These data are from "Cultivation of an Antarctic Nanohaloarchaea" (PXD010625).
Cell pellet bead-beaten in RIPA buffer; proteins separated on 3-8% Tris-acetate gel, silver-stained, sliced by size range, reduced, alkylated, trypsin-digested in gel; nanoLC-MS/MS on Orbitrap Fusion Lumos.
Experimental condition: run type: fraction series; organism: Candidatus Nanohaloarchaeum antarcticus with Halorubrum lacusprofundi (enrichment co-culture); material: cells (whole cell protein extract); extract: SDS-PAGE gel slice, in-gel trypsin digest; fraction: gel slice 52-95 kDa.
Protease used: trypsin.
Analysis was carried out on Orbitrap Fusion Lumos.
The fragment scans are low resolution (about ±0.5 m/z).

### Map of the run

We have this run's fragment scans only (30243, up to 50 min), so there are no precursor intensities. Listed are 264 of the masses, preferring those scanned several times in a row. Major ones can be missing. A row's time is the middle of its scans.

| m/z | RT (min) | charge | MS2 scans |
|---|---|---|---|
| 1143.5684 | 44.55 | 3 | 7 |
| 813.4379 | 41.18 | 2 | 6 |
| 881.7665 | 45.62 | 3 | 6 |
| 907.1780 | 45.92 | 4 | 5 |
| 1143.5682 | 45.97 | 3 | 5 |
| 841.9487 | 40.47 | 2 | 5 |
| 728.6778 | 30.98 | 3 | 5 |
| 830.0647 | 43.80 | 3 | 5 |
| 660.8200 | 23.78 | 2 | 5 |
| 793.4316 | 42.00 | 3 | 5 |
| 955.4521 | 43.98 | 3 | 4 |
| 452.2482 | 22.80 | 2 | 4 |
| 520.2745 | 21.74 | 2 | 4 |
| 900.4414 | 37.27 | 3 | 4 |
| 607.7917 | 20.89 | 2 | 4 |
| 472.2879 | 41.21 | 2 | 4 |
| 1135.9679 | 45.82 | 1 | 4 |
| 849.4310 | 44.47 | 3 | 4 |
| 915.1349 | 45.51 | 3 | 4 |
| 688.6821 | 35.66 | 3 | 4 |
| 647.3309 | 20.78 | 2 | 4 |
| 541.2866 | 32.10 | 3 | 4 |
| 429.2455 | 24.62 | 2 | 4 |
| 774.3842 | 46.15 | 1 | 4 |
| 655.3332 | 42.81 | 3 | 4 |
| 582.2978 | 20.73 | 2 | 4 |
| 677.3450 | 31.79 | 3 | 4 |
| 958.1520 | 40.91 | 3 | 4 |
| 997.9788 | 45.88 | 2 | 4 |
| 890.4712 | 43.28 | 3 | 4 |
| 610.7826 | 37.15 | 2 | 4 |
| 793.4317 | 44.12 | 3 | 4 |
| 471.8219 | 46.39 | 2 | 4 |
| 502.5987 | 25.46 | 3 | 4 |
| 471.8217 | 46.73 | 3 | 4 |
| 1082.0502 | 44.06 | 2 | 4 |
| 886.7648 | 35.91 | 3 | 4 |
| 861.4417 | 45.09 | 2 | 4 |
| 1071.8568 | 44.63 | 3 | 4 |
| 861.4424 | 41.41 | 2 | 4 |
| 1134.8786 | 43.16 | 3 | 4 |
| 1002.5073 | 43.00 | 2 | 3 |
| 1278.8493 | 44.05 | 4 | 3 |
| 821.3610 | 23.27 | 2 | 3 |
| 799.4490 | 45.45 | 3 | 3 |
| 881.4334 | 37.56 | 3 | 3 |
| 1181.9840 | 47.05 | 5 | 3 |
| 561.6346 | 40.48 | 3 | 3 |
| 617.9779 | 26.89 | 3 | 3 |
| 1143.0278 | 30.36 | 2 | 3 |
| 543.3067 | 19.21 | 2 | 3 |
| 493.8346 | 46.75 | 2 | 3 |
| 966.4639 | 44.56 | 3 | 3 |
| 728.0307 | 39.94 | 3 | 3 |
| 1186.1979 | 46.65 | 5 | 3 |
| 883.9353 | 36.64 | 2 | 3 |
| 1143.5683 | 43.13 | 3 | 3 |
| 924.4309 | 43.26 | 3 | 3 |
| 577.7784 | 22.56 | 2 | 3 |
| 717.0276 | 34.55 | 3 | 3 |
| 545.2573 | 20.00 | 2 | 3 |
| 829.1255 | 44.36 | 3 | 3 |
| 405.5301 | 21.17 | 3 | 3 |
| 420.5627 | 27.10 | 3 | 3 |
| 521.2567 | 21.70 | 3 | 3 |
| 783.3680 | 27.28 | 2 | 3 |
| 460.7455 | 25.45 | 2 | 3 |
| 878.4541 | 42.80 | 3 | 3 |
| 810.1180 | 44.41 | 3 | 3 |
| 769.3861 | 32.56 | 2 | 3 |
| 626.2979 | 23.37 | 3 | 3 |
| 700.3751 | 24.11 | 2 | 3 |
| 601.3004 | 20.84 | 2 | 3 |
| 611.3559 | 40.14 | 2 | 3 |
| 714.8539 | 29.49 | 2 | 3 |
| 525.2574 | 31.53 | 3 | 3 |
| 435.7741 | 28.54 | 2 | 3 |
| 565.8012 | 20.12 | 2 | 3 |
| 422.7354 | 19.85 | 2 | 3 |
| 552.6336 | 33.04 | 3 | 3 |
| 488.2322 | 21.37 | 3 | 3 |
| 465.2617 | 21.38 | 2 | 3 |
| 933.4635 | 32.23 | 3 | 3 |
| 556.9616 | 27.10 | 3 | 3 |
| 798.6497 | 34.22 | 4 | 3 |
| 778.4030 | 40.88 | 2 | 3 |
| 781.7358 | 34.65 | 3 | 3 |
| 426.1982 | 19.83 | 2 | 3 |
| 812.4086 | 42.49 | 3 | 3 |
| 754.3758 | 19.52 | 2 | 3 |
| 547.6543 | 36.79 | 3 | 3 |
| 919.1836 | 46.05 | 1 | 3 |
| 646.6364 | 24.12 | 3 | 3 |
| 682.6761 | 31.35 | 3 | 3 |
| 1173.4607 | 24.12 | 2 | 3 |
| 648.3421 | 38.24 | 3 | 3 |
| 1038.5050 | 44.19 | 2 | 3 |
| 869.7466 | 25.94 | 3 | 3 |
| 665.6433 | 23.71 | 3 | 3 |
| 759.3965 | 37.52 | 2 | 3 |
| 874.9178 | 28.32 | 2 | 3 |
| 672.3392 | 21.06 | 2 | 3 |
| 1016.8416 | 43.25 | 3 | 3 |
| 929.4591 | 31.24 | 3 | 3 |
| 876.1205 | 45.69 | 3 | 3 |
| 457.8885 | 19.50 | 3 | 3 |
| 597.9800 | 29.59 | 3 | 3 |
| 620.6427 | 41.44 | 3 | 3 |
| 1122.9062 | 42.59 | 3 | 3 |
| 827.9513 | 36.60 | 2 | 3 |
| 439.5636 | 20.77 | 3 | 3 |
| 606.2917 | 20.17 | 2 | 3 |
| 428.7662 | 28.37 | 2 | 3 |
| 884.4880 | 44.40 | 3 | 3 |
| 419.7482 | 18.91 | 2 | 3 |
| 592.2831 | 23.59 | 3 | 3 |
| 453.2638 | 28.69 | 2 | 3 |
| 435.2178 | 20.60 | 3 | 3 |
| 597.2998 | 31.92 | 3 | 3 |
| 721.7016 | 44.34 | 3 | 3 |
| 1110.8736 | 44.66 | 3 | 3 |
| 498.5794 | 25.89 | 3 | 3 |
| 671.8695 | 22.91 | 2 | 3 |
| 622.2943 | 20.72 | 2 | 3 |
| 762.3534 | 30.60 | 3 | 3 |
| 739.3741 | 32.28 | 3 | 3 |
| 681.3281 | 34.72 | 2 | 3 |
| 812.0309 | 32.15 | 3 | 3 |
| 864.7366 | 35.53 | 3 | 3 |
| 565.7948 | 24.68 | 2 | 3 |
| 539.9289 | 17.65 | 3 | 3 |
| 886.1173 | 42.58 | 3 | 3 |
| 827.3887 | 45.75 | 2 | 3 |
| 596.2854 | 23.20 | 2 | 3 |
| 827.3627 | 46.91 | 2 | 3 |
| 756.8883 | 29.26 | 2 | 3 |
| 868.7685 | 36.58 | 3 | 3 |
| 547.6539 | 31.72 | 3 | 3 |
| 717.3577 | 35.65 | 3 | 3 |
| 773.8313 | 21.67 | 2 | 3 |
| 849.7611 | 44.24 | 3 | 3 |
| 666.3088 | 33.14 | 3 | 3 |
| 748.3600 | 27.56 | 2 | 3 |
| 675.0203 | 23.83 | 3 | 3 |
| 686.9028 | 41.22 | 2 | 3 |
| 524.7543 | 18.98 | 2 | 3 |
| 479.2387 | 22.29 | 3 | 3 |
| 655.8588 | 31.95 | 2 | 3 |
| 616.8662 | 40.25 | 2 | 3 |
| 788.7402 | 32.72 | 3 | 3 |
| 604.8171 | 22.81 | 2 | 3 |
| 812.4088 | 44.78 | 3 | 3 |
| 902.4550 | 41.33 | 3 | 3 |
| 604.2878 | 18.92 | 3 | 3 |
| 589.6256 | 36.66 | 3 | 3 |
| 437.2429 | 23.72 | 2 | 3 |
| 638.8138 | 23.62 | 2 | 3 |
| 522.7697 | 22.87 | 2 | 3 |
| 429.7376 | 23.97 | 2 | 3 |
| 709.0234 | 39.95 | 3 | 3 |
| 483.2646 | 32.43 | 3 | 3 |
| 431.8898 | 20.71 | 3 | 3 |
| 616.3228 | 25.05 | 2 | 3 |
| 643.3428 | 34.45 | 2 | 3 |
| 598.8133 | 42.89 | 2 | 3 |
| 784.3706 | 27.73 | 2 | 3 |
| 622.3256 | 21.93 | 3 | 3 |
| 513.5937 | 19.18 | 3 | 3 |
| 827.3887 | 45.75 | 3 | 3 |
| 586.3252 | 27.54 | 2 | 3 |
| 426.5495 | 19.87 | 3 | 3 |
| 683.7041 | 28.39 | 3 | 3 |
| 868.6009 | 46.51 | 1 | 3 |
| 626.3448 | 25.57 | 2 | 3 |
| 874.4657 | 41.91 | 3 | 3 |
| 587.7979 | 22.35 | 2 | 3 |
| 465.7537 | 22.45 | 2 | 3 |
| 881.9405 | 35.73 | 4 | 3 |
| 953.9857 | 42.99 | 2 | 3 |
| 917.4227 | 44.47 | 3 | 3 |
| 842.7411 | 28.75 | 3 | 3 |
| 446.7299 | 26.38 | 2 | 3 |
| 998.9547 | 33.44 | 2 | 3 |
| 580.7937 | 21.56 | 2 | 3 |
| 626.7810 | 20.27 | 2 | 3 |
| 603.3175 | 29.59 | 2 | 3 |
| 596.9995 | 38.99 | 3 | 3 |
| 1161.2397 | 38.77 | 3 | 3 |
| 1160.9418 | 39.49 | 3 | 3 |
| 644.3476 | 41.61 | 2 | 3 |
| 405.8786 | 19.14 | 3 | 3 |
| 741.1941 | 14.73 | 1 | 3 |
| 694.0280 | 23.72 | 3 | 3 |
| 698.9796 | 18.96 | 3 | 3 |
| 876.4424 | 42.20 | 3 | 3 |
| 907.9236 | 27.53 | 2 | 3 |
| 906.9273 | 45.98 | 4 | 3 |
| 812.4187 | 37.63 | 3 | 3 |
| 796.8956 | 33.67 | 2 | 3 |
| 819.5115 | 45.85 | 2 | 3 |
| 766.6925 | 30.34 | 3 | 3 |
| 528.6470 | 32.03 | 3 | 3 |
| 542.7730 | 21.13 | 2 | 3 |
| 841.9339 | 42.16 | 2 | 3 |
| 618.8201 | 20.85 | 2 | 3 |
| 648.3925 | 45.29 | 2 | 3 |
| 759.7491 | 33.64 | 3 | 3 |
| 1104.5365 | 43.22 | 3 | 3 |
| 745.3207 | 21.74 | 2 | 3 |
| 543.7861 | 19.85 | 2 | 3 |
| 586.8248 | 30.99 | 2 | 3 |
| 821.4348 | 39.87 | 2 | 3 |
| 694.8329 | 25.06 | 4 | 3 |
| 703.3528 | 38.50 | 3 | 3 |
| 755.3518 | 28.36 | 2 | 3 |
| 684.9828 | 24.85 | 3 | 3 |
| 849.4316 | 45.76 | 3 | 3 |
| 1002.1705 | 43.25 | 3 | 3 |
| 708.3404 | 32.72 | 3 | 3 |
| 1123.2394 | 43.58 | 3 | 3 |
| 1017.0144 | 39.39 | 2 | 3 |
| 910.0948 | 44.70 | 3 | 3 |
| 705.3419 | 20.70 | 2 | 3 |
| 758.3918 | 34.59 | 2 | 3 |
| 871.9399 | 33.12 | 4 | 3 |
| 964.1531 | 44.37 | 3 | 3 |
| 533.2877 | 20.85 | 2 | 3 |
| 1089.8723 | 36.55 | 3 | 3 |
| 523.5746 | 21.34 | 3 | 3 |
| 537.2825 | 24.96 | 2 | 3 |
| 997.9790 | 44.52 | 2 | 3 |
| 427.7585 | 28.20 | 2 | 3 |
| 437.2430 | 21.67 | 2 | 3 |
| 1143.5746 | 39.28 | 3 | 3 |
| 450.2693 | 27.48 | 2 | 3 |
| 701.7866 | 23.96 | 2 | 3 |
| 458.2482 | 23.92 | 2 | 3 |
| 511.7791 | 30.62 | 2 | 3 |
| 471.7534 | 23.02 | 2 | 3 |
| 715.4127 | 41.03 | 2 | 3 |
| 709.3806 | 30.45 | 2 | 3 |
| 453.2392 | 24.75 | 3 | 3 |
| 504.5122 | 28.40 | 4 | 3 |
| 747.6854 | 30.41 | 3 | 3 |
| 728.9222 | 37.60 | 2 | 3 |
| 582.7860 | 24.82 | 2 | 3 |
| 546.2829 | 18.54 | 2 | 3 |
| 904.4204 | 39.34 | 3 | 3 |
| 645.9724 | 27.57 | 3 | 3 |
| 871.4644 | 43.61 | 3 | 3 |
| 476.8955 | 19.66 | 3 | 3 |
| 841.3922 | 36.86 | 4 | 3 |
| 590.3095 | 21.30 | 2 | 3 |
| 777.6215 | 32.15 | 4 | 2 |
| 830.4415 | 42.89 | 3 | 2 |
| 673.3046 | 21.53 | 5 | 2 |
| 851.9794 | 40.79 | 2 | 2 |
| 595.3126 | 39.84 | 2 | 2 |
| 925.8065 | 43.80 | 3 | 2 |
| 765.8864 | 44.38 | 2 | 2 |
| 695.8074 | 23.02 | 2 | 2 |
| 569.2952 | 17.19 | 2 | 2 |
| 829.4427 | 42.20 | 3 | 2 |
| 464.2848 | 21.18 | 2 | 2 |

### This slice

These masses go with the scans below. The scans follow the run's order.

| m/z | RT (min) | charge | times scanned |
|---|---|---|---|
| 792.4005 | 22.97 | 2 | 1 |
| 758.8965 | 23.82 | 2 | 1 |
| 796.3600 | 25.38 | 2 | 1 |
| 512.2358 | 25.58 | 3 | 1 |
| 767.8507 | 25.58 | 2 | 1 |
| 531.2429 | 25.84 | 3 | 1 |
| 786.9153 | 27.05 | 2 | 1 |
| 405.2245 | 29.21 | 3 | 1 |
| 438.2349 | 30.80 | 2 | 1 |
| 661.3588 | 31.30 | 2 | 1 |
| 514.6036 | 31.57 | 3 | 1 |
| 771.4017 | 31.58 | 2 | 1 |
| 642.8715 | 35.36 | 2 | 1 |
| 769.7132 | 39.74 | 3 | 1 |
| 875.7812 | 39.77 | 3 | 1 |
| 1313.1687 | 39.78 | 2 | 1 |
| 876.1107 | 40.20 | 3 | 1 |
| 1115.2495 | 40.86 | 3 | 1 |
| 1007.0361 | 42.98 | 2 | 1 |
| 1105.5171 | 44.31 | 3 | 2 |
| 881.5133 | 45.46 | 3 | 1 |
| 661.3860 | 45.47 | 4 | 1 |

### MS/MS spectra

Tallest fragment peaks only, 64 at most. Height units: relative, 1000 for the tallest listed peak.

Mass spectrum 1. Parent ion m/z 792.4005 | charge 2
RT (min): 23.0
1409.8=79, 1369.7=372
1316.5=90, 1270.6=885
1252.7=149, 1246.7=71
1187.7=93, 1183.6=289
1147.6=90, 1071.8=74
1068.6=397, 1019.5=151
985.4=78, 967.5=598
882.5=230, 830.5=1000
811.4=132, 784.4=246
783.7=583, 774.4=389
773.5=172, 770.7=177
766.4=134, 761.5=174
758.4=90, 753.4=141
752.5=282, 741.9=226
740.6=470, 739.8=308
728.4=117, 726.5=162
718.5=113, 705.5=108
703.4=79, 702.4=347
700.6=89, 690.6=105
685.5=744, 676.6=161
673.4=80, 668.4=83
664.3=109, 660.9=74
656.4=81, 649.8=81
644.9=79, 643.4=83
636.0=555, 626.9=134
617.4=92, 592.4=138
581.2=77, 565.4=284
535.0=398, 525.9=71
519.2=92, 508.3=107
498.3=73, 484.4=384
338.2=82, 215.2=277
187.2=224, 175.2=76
What it could be:
1. TLVSDTHGAHGAVYR | 0.99
What each peak is:
175.2 → y1
187.2 → a2
215.2 → b2
338.2 → y2
484.4 → y9^2
498.3 → b5-H2O
508.3 → y4
525.9 → y10-H2O^2
535.0 → y10^2
565.4 → y5
592.4 → y11^2
617.4 → b6
626.9 → y12-H2O^2
636.0 → y12^2
685.5 → y13^2
702.4 → y6
703.4 → y6+i
705.5 → b14^2
741.9 → y14^2
773.5 → y7
783.7 → precursor-H2O^2
811.4 → b8
830.5 → y8
882.5 → b9
967.5 → y9
1019.5 → b10
1068.6 → y10
1147.6 → b12
1183.6 → y11
1246.7 → b13
1252.7 → y12-H2O
1270.6 → y12
1369.7 → y13
1409.8 → b14

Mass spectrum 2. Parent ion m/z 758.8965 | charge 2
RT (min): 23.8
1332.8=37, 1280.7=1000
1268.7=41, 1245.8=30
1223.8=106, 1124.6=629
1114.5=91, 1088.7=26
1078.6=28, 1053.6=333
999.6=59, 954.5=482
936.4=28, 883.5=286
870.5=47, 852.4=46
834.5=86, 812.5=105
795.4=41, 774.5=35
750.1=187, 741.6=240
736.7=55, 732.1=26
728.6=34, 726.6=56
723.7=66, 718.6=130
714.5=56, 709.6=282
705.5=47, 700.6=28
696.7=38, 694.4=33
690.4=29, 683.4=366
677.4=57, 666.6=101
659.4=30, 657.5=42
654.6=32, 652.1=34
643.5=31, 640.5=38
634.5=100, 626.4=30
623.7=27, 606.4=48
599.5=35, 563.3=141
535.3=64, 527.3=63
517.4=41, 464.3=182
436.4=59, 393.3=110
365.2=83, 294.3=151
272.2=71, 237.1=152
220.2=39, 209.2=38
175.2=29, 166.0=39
What it could be:
1. VHGVAVAAEPGQEPR | 0.99
What each peak is:
175.2 → y1
209.2 → a2
220.2 → b2-NH3
237.1 → b2
272.2 → y2
294.3 → b3
365.2 → a4
393.3 → b4
436.4 → a5
464.3 → b5
527.3 → y10^2
535.3 → a6
563.3 → b6
634.5 → b7
677.4 → a8
683.4 → y6
705.5 → b8
709.6 → y14^2
750.1 → precursor-H2O^2
795.4 → y7-NH3
812.5 → y7
834.5 → b9
883.5 → y8
936.4 → y9-H2O
954.5 → y9
1053.6 → y10
1088.7 → a12
1124.6 → y11
1223.8 → y12
1245.8 → b13
1280.7 → y13

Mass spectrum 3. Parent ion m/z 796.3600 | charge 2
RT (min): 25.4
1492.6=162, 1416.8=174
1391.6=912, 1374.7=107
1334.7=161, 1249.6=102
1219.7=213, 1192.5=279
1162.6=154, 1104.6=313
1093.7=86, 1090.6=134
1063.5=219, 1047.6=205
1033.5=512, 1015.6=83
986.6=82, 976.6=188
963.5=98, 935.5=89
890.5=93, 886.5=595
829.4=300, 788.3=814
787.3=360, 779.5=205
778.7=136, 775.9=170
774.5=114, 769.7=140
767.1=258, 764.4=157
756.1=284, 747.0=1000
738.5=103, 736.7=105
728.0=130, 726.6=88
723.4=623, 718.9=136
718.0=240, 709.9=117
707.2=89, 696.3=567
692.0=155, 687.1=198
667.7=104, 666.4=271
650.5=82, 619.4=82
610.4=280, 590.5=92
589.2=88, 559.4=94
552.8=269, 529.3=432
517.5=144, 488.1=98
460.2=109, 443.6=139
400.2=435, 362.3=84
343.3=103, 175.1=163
What it could be:
1. VTGDDAFYH[Carbamidomethyl]EGPAR | 0.75
What each peak is:
175.1 → y1
343.3 → y3
400.2 → y4
460.2 → a5
488.1 → b5
517.5 → y8^2
529.3 → y5
552.8 → y9^2
559.4 → b6
610.4 → y10^2
696.3 → y12^2
723.4 → y6
747.0 → y13^2
787.3 → precursor-H2O^2
788.3 → precursor-NH3^2
886.5 → y7
1033.5 → y8
1063.5 → b9
1104.6 → y9
1192.5 → b10
1219.7 → y10
1249.6 → b11
1334.7 → y11
1391.6 → y12
1492.6 → y13

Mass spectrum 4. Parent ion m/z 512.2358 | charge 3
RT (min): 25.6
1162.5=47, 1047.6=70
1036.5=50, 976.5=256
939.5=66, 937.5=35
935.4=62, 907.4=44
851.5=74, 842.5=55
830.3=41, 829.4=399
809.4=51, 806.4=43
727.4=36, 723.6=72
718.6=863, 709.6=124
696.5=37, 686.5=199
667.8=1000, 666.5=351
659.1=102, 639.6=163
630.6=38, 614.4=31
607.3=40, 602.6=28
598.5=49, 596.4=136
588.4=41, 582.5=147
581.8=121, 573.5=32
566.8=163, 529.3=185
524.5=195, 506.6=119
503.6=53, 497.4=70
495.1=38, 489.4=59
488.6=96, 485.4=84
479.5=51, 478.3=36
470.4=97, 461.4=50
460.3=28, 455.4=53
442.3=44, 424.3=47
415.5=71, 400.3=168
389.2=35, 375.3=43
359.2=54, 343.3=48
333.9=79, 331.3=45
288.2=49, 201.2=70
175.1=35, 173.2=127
What it could be:
1. VTGDDAFYHEGPAR | 0.99
What each peak is:
173.2 → a2
175.1 → y1
201.2 → b2
343.3 → y3
400.3 → y4
460.3 → a5
488.6 → y8^2
506.6 → precursor-H2O^3
524.5 → y9^2
529.3 → y5
581.8 → y10^2
639.6 → y11^2
659.1 → y12-H2O^2
666.5 → y6
667.8 → y12^2
718.6 → y13^2
829.4 → y7
830.3 → y7+i
851.5 → b8-H2O
976.5 → y8
1047.6 → y9
1162.5 → y10

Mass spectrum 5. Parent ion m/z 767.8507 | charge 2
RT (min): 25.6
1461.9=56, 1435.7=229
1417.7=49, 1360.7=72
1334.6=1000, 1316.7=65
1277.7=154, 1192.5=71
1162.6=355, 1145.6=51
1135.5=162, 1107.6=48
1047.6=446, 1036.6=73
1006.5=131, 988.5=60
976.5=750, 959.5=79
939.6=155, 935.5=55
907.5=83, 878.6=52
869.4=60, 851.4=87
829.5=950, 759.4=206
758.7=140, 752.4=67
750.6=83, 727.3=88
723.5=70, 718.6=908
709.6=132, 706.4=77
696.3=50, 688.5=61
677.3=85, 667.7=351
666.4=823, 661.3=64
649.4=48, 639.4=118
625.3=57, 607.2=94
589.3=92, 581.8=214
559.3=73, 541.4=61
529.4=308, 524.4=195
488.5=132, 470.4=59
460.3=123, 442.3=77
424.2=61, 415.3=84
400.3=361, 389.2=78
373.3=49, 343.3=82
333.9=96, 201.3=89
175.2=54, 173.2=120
The same neutral mass as scan 4, at another charge and at about the same time. The peaks in common include scan 4's y7, y8, y9, y9^2, y10, y10^2, y11^2 and y13^2.
What it could be:
1. VTGDDAFYHEGPAR | 0.99
What each peak is:
173.2 → a2
175.2 → y1
201.3 → b2
343.3 → y3
373.3 → b4
400.3 → y4
415.3 → y7^2
460.3 → a5
524.4 → y9^2
529.4 → y5
541.4 → b6-H2O
559.3 → b6
581.8 → y10^2
639.4 → y11^2
649.4 → y6-NH3
666.4 → y6
688.5 → b7-H2O
706.4 → b7
709.6 → y13-H2O^2
718.6 → y13^2
758.7 → precursor-H2O^2
829.5 → y7
851.4 → b8-H2O
869.4 → b8
959.5 → y8-NH3
976.5 → y8
988.5 → b9-H2O
1006.5 → b9
1047.6 → y9
1107.6 → a10
1135.5 → b10
1145.6 → y10-NH3
1162.6 → y10
1192.5 → b11
1277.7 → y11
1316.7 → y12-H2O
1334.6 → y12
1360.7 → b13
1417.7 → y13-H2O
1435.7 → y13

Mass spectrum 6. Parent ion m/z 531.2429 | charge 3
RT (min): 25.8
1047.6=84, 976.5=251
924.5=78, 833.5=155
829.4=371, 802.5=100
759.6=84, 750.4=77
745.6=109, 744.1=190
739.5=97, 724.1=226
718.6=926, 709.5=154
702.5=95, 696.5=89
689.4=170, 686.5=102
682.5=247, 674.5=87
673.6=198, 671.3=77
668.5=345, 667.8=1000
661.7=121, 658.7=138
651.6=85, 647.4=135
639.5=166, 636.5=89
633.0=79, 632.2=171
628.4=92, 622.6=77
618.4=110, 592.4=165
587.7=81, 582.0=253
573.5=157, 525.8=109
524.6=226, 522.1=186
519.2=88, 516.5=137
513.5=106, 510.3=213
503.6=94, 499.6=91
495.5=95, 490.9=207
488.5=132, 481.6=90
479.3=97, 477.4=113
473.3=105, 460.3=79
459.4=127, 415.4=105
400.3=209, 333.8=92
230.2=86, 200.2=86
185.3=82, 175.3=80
Compared with scan 5, this peptide measures about 57.02 Da heavier. Shared peaks include that scan's y7, y7^2, y8, y9, y9^2, y10^2, y11^2 and y13^2.
What it could be:
1. [Carbamidomethyl]-VTGDDAFYHEGPAR | 0.80
What each peak is:
175.3 → y1
230.2 → a2
333.8 → y6^2
400.3 → y4
415.4 → y7^2
524.6 → y9^2
582.0 → y10^2
639.5 → y11^2
667.8 → y12^2
709.5 → b13^2 or y13-H2O^2
718.6 → y13^2
829.4 → y7
976.5 → y8
1047.6 → y9

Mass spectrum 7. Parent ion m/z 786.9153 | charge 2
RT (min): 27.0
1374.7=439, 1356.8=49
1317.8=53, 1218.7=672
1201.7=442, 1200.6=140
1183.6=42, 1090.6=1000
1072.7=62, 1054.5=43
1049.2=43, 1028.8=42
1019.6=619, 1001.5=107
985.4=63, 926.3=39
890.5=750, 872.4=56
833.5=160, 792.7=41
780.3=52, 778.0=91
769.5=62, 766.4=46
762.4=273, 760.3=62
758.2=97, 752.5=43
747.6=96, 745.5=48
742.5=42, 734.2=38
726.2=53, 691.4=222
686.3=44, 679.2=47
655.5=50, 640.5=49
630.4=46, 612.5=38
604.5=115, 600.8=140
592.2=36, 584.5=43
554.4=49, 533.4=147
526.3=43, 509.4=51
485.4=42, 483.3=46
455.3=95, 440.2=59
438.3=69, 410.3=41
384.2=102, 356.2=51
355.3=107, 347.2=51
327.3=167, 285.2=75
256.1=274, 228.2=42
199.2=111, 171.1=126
What it could be:
1. VVGVQAEGAASAGESLK | 0.99
What each peak is:
171.1 → a2
199.2 → b2
228.2 → a3
256.1 → b3
327.3 → a4
347.2 → y3
355.3 → b4
455.3 → a5
483.3 → b5
526.3 → a6
533.4 → y5
554.4 → b6
600.8 → y13-H2O^2
604.5 → y6
655.5 → a7
691.4 → y7
745.5 → y8-NH3
762.4 → y8
778.0 → precursor-H2O^2
833.5 → y9
872.4 → y10-H2O
890.5 → y10
1001.5 → y11-H2O
1019.6 → y11
1072.7 → y12-H2O
1090.6 → y12
1200.6 → y13-H2O
1201.7 → y13-NH3
1218.7 → y13
1317.8 → y14
1356.8 → y15-H2O
1374.7 → y15

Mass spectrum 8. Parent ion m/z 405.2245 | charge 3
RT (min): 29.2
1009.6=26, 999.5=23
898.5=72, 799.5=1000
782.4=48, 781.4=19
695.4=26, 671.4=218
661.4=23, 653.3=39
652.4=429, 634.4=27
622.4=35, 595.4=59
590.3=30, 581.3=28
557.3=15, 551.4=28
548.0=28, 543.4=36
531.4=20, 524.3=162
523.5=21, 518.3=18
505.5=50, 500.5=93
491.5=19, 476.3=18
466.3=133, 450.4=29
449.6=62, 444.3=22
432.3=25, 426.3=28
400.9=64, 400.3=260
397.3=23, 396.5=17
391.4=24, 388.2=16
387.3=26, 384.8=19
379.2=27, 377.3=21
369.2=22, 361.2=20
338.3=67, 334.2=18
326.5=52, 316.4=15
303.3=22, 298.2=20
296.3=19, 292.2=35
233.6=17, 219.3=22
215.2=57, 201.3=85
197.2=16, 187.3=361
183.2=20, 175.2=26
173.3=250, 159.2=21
What it could be:
1. TLTVFGEYRK | 0.99
What each peak is:
187.3 → a2
215.2 → b2
303.3 → y2
387.3 → a4
397.3 → b4-H2O
400.3 → y6^2
466.3 → y3
500.5 → y8^2
595.4 → y4
634.4 → y5-H2O
652.4 → y5
653.3 → y5+i
782.4 → y6-NH3
799.5 → y6
898.5 → y7
999.5 → y8

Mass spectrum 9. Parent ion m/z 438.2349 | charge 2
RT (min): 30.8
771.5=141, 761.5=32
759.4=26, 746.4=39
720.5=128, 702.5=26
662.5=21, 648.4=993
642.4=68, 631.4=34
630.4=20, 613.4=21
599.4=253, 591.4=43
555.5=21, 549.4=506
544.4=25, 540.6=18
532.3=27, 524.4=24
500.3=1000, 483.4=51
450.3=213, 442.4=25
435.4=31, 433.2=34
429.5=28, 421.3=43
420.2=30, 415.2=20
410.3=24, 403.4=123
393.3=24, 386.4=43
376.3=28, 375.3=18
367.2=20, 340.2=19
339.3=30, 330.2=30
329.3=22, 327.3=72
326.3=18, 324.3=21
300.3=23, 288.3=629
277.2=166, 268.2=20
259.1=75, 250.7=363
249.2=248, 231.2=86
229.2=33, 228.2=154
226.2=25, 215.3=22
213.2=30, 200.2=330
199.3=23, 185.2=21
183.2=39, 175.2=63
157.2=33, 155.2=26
What it could be:
1. EFVPDLR | 0.99
What each peak is:
175.2 → y1
249.2 → a2
250.7 → y4^2
259.1 → b2-H2O
277.2 → b2
288.3 → y2
376.3 → b3
403.4 → y3
500.3 → y4
599.4 → y5
746.4 → y6

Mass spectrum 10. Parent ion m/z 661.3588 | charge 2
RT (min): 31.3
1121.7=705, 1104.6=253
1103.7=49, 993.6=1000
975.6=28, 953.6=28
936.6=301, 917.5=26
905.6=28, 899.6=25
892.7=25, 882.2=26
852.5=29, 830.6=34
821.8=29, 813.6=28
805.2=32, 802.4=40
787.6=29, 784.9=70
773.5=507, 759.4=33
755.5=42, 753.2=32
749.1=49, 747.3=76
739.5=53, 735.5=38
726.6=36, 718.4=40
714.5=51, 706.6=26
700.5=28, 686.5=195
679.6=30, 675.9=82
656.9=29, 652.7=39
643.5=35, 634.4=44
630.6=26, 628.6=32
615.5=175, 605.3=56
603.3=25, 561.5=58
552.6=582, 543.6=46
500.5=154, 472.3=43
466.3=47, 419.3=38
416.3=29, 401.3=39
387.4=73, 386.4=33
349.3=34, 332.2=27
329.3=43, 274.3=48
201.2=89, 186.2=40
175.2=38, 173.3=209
What it could be:
1. TVQGYSADLIVR | 0.99
What each peak is:
173.3 → a2
175.2 → y1
201.2 → b2
274.3 → y2
329.3 → b3
386.4 → b4
387.4 → y3
500.5 → y4
552.6 → y10-H2O^2
615.5 → y5
686.5 → y6
755.5 → y7-H2O
773.5 → y7
917.5 → b9-H2O
936.6 → y8
975.6 → y9-H2O
993.6 → y9
1103.7 → y10-H2O
1104.6 → y10-NH3
1121.7 → y10

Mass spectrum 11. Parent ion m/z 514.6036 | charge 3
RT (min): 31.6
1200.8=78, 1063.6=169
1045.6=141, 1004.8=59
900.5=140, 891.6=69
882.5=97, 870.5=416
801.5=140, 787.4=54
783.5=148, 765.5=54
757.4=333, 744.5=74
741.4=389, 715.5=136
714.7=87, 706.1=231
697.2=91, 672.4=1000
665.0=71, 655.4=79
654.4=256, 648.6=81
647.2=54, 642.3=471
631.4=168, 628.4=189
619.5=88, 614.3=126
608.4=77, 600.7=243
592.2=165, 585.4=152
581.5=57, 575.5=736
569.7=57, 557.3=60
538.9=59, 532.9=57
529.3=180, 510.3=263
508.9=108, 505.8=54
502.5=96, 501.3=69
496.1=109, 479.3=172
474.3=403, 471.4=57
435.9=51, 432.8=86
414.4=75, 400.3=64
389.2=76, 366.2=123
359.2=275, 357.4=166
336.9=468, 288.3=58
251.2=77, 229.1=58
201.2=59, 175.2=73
What it could be:
1. IDIHYVEPTDALR | 0.99
What each peak is:
175.2 → y1
201.2 → a2
229.1 → b2
336.9 → y6^2
359.2 → y3
435.9 → b7^2
474.3 → y4
479.3 → b4
508.9 → precursor-H2O^3
557.3 → y5-H2O
575.5 → y5
600.7 → y10^2
614.3 → a5
642.3 → b5
672.4 → y6
706.1 → y12-H2O^2
714.7 → y12^2
741.4 → b6
801.5 → y7
870.5 → b7
882.5 → y8-H2O
900.5 → y8
1063.6 → y9

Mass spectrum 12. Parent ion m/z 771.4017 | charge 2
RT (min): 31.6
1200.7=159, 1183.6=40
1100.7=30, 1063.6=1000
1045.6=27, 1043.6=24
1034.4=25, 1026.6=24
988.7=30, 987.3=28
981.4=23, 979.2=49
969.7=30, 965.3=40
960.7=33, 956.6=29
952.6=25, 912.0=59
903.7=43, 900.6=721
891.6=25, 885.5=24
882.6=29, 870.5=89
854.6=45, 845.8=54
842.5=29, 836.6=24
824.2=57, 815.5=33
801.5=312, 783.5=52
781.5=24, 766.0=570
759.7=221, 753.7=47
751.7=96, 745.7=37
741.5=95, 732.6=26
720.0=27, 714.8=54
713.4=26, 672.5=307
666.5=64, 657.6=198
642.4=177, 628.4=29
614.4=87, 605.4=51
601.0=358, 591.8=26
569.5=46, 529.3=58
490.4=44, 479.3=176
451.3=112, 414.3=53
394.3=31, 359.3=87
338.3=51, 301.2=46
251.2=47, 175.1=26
The same neutral mass as scan 11, in a different charge state and at about the same time. Recurring here: scan 11's b7, y1, y3, y6, y7, y8, y9 and y10^2.
What it could be:
1. IDIHYVEPTDALR | 0.99
What each peak is:
175.1 → y1
359.3 → y3
451.3 → a4
479.3 → b4
601.0 → y10^2
614.4 → a5
642.4 → b5
657.6 → y11^2
672.5 → y6
713.4 → a6
741.5 → b6
783.5 → y7-H2O
801.5 → y7
842.5 → a7
870.5 → b7
882.6 → y8-H2O
900.6 → y8
1045.6 → y9-H2O
1063.6 → y9
1200.7 → y10

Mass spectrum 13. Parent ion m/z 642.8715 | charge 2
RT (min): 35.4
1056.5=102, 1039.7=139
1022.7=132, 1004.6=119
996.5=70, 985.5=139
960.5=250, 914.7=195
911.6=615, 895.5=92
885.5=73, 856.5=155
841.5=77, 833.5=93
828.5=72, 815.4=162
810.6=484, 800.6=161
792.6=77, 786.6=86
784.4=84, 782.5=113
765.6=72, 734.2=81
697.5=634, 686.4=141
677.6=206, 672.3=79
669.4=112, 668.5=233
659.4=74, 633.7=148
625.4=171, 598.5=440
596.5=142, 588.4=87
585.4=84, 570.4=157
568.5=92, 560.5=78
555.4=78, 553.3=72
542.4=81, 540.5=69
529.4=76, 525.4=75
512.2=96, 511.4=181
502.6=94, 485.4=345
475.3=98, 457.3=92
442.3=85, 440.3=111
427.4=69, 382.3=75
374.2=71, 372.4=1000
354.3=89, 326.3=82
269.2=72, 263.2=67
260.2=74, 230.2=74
What it could be:
1. GGMQTLVLLPAGK | 0.99
What each peak is:
354.3 → y4-H2O
372.4 → y4
374.2 → b4
457.3 → b5-H2O
475.3 → b5
485.4 → y5
570.4 → b6-H2O
588.4 → b6
598.5 → y6
659.4 → a7
697.5 → y7
782.5 → b8-H2O
792.6 → y8-H2O
800.6 → b8
810.6 → y8
885.5 → a9
895.5 → b9-H2O
911.6 → y9
1022.7 → y10-NH3
1039.7 → y10

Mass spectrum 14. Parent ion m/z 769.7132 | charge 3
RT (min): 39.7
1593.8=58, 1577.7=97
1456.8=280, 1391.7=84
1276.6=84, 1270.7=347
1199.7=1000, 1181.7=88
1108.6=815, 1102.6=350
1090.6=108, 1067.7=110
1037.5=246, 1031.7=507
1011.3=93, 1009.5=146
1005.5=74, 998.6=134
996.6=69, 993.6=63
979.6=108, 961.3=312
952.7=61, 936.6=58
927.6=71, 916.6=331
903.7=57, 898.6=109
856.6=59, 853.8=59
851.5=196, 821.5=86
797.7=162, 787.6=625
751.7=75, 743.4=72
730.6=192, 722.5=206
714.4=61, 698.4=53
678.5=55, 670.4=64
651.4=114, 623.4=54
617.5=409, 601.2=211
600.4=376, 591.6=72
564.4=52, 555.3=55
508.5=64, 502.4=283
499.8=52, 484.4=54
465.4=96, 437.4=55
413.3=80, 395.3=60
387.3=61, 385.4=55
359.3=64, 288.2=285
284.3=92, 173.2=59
What it could be:
1. DGDVDVIHWAPADEGLDTLLR | 0.99
What each peak is:
173.2 → b2
288.2 → y2 or b3
359.3 → a4
387.3 → b4
502.4 → y4
591.6 → y11-H2O^2
600.4 → y11^2
617.5 → y5
714.4 → b7
730.6 → y6
787.6 → y7
797.7 → y14^2
851.5 → b8
898.6 → y8-H2O
916.6 → y8
961.3 → y17^2
1009.5 → a9
1031.7 → y9
1037.5 → b9
1090.6 → b10-H2O
1102.6 → y10
1108.6 → b10
1181.7 → y11-H2O
1199.7 → y11
1270.7 → y12
1276.6 → b12
1391.7 → b13
1456.8 → y13
1577.7 → b15
1593.8 → y14

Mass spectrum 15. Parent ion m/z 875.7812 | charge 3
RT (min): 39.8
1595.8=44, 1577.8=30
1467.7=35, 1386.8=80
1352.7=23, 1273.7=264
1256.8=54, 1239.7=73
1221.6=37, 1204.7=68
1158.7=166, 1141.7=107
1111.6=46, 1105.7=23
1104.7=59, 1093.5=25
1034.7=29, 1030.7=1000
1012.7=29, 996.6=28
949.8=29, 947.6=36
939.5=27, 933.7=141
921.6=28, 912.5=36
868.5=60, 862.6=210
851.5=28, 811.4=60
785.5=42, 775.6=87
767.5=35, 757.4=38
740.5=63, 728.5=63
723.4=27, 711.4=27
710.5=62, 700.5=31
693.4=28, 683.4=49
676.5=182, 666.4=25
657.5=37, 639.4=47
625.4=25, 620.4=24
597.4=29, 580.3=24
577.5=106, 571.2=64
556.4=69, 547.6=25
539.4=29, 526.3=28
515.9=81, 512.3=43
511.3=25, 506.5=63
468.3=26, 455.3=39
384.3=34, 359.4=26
What it could be:
1. IEGANATAGPNDQLDQPASVVAFLAR | 0.99
What each peak is:
359.4 → y3
468.3 → b5-NH3
506.5 → y4
515.9 → y10^2
539.4 → b6-NH3
556.4 → b6
577.5 → y5
620.4 → b13^2
639.4 → b7-H2O
657.5 → b7
676.5 → y6
710.5 → b8-H2O
728.5 → b8
767.5 → b9-H2O
775.6 → y7
785.5 → b9
862.6 → y8
933.7 → y9
949.8 → y18^2
996.6 → b11
1012.7 → y10-H2O
1030.7 → y10
1093.5 → b12-H2O
1111.6 → b12
1141.7 → y11-NH3
1158.7 → y11
1221.6 → b13-H2O
1239.7 → b13
1273.7 → y12
1352.7 → b14
1386.8 → y13
1467.7 → b15
1577.8 → b16-H2O
1595.8 → b16

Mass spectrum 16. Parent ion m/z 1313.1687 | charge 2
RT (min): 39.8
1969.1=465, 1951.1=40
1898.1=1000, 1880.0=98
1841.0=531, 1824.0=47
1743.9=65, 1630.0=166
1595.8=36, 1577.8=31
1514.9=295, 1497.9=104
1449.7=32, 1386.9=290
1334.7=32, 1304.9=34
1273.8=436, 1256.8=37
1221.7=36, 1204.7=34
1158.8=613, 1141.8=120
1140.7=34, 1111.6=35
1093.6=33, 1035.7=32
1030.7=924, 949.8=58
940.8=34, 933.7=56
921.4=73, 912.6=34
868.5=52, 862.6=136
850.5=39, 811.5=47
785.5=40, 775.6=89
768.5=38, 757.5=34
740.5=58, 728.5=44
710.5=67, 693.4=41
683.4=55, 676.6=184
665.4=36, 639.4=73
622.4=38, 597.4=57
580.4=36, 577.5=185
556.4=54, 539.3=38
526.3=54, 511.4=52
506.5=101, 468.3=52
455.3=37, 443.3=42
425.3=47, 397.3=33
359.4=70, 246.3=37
Same neutral mass as scan 15, in a different charge state and at about the same time. Shared peaks include that scan's y7, y8, y9, y10, y11, y12, y13 and y18^2.
What it could be:
1. IEGANATAGPNDQLDQPASVVAFLAR | 0.99
What each peak is:
246.3 → y2
359.4 → y3
468.3 → b5-NH3
506.5 → y4
539.3 → b6-NH3
556.4 → b6
577.5 → y5
639.4 → b7-H2O
676.6 → y6
710.5 → b8-H2O
728.5 → b8
768.5 → b9-NH3
775.6 → y7
785.5 → b9
862.6 → y8
933.7 → y9
949.8 → y18^2
1030.7 → y10
1035.7 → y20^2
1093.6 → b12-H2O
1111.6 → b12
1140.7 → y11-H2O
1141.8 → y11-NH3
1158.8 → y11
1221.7 → b13-H2O
1273.8 → y12
1334.7 → b14-H2O
1386.9 → y13
1449.7 → b15-H2O
1497.9 → y14-NH3
1514.9 → y14
1577.8 → b16-H2O
1595.8 → b16
1630.0 → y15
1743.9 → y16
1824.0 → y17-NH3
1841.0 → y17
1880.0 → y18-H2O
1898.1 → y18
1951.1 → y19-H2O
1969.1 → y19

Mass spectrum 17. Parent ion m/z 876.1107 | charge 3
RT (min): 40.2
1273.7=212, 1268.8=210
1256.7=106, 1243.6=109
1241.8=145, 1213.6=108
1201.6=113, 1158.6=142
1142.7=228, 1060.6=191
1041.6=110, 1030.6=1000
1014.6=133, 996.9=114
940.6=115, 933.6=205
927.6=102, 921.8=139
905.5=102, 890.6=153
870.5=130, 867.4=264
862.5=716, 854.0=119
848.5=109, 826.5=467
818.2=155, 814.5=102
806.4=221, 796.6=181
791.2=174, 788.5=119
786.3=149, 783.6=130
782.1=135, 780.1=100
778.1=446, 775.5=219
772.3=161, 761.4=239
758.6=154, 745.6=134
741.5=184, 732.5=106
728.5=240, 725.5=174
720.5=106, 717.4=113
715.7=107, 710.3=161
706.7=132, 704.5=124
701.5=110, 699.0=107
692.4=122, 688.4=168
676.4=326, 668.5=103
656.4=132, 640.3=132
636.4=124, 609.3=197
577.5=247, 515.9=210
What it could be:
1. IEGANATAGPNDQLDQPASVVAFLAR picked at isotope +1 | 0.35
2. IEGANATAGPN[Deamidated]DQLDQPASVVAFLAR | 0.30
3. IEGANATAGPNDQ[Deamidated]LDQPASVVAFLAR | 0.10
4. IEGAN[Deamidated]ATAGPNDQLDQPASVVAFLAR | 0.10
What each peak is under the best match:
577.5 → y5
676.4 → y6
728.5 → b8
775.5 → y7
862.5 → y8
933.6 → y9
1030.6 → y10
1060.6 → b22^2
1158.6 → y11
1256.7 → y25^2 or y12-NH3
1273.7 → y12

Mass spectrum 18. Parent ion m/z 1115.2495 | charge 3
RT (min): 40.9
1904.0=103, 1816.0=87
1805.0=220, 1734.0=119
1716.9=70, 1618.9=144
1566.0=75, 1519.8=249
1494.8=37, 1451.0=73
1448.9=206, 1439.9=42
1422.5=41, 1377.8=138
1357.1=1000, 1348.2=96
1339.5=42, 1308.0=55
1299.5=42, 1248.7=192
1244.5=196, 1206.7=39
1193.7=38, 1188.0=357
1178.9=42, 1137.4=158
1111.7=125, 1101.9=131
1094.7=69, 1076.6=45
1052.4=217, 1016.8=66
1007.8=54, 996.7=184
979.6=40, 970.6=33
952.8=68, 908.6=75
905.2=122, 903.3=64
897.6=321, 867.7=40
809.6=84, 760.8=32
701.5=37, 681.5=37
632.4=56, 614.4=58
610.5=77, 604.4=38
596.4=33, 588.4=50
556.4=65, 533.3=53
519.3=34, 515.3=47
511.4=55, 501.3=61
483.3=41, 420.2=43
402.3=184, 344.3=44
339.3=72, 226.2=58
What it could be:
1. IVSGSGMPQITAVAQVADVAAEHDVPVIADGGIR | 0.99
What each peak is:
339.3 → b4-H2O
402.3 → y4
483.3 → b6-H2O
501.3 → b6
556.4 → y11^2
588.4 → y6
604.4 → a7
614.4 → b7-H2O
632.4 → b7
701.5 → y7
867.7 → y17^2
897.6 → y9
903.3 → y18^2
905.2 → y27^3
952.8 → y19^2
970.6 → b10
979.6 → y10-NH3
996.7 → y10
1007.8 → y20-H2O^2
1016.8 → y20^2
1052.4 → y21^2
1094.7 → y11-NH3
1101.9 → y22^2
1111.7 → y11
1137.4 → y23^2
1188.0 → y24^2
1244.5 → y25^2
1248.7 → y12
1299.5 → y26-H2O^2
1348.2 → y27-H2O^2 or y27-NH3^2
1357.1 → y27^2
1377.8 → y13
1422.5 → y28^2
1448.9 → y14
1451.0 → y29^2
1519.8 → y15
1618.9 → y16
1716.9 → y17-NH3
1734.0 → y17
1805.0 → y18
1904.0 → y19

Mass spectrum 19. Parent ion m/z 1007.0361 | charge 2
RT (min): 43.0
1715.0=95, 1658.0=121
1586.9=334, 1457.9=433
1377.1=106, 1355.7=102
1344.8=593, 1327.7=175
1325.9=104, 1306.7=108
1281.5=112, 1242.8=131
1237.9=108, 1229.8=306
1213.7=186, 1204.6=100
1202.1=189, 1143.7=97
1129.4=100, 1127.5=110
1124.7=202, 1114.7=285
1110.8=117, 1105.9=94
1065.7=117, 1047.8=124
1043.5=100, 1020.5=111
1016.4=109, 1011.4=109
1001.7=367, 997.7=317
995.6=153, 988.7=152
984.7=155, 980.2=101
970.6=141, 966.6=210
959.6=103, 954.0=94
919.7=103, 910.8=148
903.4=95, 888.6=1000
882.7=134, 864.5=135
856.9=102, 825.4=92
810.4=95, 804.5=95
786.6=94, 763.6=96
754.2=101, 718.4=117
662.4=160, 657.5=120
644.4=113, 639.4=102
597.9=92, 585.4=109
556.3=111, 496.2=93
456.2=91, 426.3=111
What it could be:
1. LANGAELDDLLPEAFAVVR | 0.99
What each peak is:
426.3 → y4-H2O
556.3 → b6
644.4 → y6-H2O
662.4 → y6
888.6 → y8
995.6 → b10-NH3
997.7 → precursor-H2O^2
1001.7 → y9
1114.7 → y10
1229.8 → y11
1327.7 → y12-NH3
1344.8 → y12
1457.9 → y13
1586.9 → y14
1658.0 → y15
1715.0 → y16

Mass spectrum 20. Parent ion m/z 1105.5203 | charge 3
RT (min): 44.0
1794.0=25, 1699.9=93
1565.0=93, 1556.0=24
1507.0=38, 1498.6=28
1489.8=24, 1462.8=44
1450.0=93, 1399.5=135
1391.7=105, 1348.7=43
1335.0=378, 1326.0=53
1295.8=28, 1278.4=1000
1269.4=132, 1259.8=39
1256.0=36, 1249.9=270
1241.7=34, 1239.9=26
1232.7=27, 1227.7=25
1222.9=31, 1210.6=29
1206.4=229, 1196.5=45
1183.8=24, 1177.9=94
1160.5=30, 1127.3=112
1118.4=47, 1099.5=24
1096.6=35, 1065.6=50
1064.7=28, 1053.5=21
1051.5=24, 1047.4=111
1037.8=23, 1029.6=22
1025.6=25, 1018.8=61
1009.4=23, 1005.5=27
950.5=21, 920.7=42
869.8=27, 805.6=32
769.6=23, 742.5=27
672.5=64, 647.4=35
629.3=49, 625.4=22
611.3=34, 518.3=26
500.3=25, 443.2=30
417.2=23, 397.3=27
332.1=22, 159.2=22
What it could be:
1. SVDDTEIGSGTC[Carbamidomethyl]GPVTEELQSAFFDLVERR | 0.99
What each peak is:
159.2 → a2
417.2 → b4
443.2 → y3-NH3
500.3 → b5-H2O
518.3 → b5
629.3 → b6-H2O
647.4 → b6
672.5 → y5
805.6 → y13^2
920.7 → y15^2
1018.8 → y17^2
1029.6 → b20-H2O^2
1047.4 → y18^2
1127.3 → y19^2
1177.9 → y20^2
1206.4 → y21^2
1249.9 → y22^2
1269.4 → y23-H2O^2 or y23-NH3^2
1278.4 → y23^2
1335.0 → y24^2
1399.5 → y25^2
1450.0 → y26^2
1462.8 → y12-H2O
1565.0 → y28^2

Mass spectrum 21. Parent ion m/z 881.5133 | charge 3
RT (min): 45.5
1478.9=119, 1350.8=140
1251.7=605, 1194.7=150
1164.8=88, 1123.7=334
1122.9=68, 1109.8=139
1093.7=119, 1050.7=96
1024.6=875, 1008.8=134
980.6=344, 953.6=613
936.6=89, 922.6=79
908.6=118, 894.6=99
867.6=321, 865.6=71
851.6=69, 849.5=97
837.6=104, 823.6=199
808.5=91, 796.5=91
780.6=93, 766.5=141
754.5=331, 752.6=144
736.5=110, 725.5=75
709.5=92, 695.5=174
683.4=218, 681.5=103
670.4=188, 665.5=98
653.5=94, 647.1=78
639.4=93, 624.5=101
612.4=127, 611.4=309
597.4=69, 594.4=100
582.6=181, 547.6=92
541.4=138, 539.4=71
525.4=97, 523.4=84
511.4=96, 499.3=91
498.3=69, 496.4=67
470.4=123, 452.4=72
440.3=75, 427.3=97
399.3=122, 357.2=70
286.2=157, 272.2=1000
What it could be:
1. TALLAAAAALLLAGAVGAVAAPDAIVDPR | 0.99
What each peak is:
272.2 → y2
286.2 → b3
399.3 → b4
452.4 → b5-H2O
470.4 → b5
523.4 → b6-H2O
541.4 → b6
547.6 → b12^2
594.4 → b7-H2O
611.4 → b14^2
647.1 → b15^2
653.5 → y6-NH3
665.5 → b8-H2O
670.4 → y6
683.4 → b8
736.5 → b9-H2O
754.5 → b9
766.5 → y17-H2O^2
849.5 → b10-H2O
865.6 → y8-NH3
867.6 → b10
953.6 → y9
980.6 → b11 or y21^2
1024.6 → y10
1093.7 → b12
1122.9 → y25^2
1123.7 → y11
1164.8 → b13
1194.7 → y12
1251.7 → y13
1350.8 → y14
1478.9 → y16

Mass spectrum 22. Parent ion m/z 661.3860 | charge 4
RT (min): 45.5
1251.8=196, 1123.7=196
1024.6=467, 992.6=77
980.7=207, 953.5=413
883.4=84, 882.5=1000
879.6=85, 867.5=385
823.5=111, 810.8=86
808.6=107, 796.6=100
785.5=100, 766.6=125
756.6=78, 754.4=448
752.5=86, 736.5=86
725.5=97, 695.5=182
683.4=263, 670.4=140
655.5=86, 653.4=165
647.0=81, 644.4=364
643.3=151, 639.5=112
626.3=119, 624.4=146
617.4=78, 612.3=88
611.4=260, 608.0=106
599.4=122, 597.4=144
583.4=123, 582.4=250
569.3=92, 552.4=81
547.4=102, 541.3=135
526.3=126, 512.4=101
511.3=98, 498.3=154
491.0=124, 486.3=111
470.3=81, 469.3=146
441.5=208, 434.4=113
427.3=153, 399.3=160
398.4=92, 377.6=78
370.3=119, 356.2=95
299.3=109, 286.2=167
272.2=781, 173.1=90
Same neutral mass as scan 21, at another charge and at about the same time. Recurring here: that scan's b14^2, b15^2, y2, y6, y9, y10, y11 and y13.
What it could be:
1. TALLAAAAALLLAGAVGAVAAPDAIVDPR | 0.99
What each peak is:
173.1 → b2
272.2 → y2
286.2 → b3
377.6 → b9^2
399.3 → b4
486.3 → y4
541.3 → b6
599.4 → y5
611.4 → b14^2
617.4 → y13-H2O^2
626.3 → y13^2
647.0 → b15^2
653.4 → y6-NH3
655.5 → a8
670.4 → y6
683.4 → b8
736.5 → b9-H2O
754.4 → b9
766.6 → y17-H2O^2
785.5 → y7
867.5 → b10
882.5 → y8
883.4 → y8+i
953.5 → y9
980.7 → b11 or y21^2
1024.6 → y10
1123.7 → y11
1251.8 → y13

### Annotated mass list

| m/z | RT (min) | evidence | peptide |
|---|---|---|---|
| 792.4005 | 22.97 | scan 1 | TLVSDTHGAHGAVYR |
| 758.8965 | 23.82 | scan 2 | VHGVAVAAEPGQEPR |
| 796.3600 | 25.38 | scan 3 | VTGDDAFYH[Carbamidomethyl]EGPAR (uncertain) |
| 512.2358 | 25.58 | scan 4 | VTGDDAFYHEGPAR |
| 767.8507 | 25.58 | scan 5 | VTGDDAFYHEGPAR |
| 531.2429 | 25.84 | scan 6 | [Carbamidomethyl]-VTGDDAFYHEGPAR (uncertain) |
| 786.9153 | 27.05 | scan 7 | VVGVQAEGAASAGESLK |
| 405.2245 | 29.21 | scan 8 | TLTVFGEYRK |
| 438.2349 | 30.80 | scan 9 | EFVPDLR |
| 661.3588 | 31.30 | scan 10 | TVQGYSADLIVR |
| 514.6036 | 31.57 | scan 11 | IDIHYVEPTDALR |
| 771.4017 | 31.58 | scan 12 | IDIHYVEPTDALR |
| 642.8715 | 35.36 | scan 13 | GGMQTLVLLPAGK |
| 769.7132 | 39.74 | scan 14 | DGDVDVIHWAPADEGLDTLLR |
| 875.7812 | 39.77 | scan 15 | IEGANATAGPNDQLDQPASVVAFLAR |
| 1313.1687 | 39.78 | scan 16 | IEGANATAGPNDQLDQPASVVAFLAR |
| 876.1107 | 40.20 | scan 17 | IEGANATAGPNDQLDQPASVVAFLAR picked at isotope +1 (modification uncertain) |
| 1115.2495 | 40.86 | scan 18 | IVSGSGMPQITAVAQVADVAAEHDVPVIADGGIR |
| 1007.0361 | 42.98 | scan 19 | LANGAELDDLLPEAFAVVR |
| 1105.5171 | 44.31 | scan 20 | SVDDTEIGSGTC[Carbamidomethyl]GPVTEELQSAFFDLVERR |
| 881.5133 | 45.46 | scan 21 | TALLAAAAALLLAGAVGAVAAPDAIVDPR |
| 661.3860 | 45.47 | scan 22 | TALLAAAAALLLAGAVGAVAAPDAIVDPR |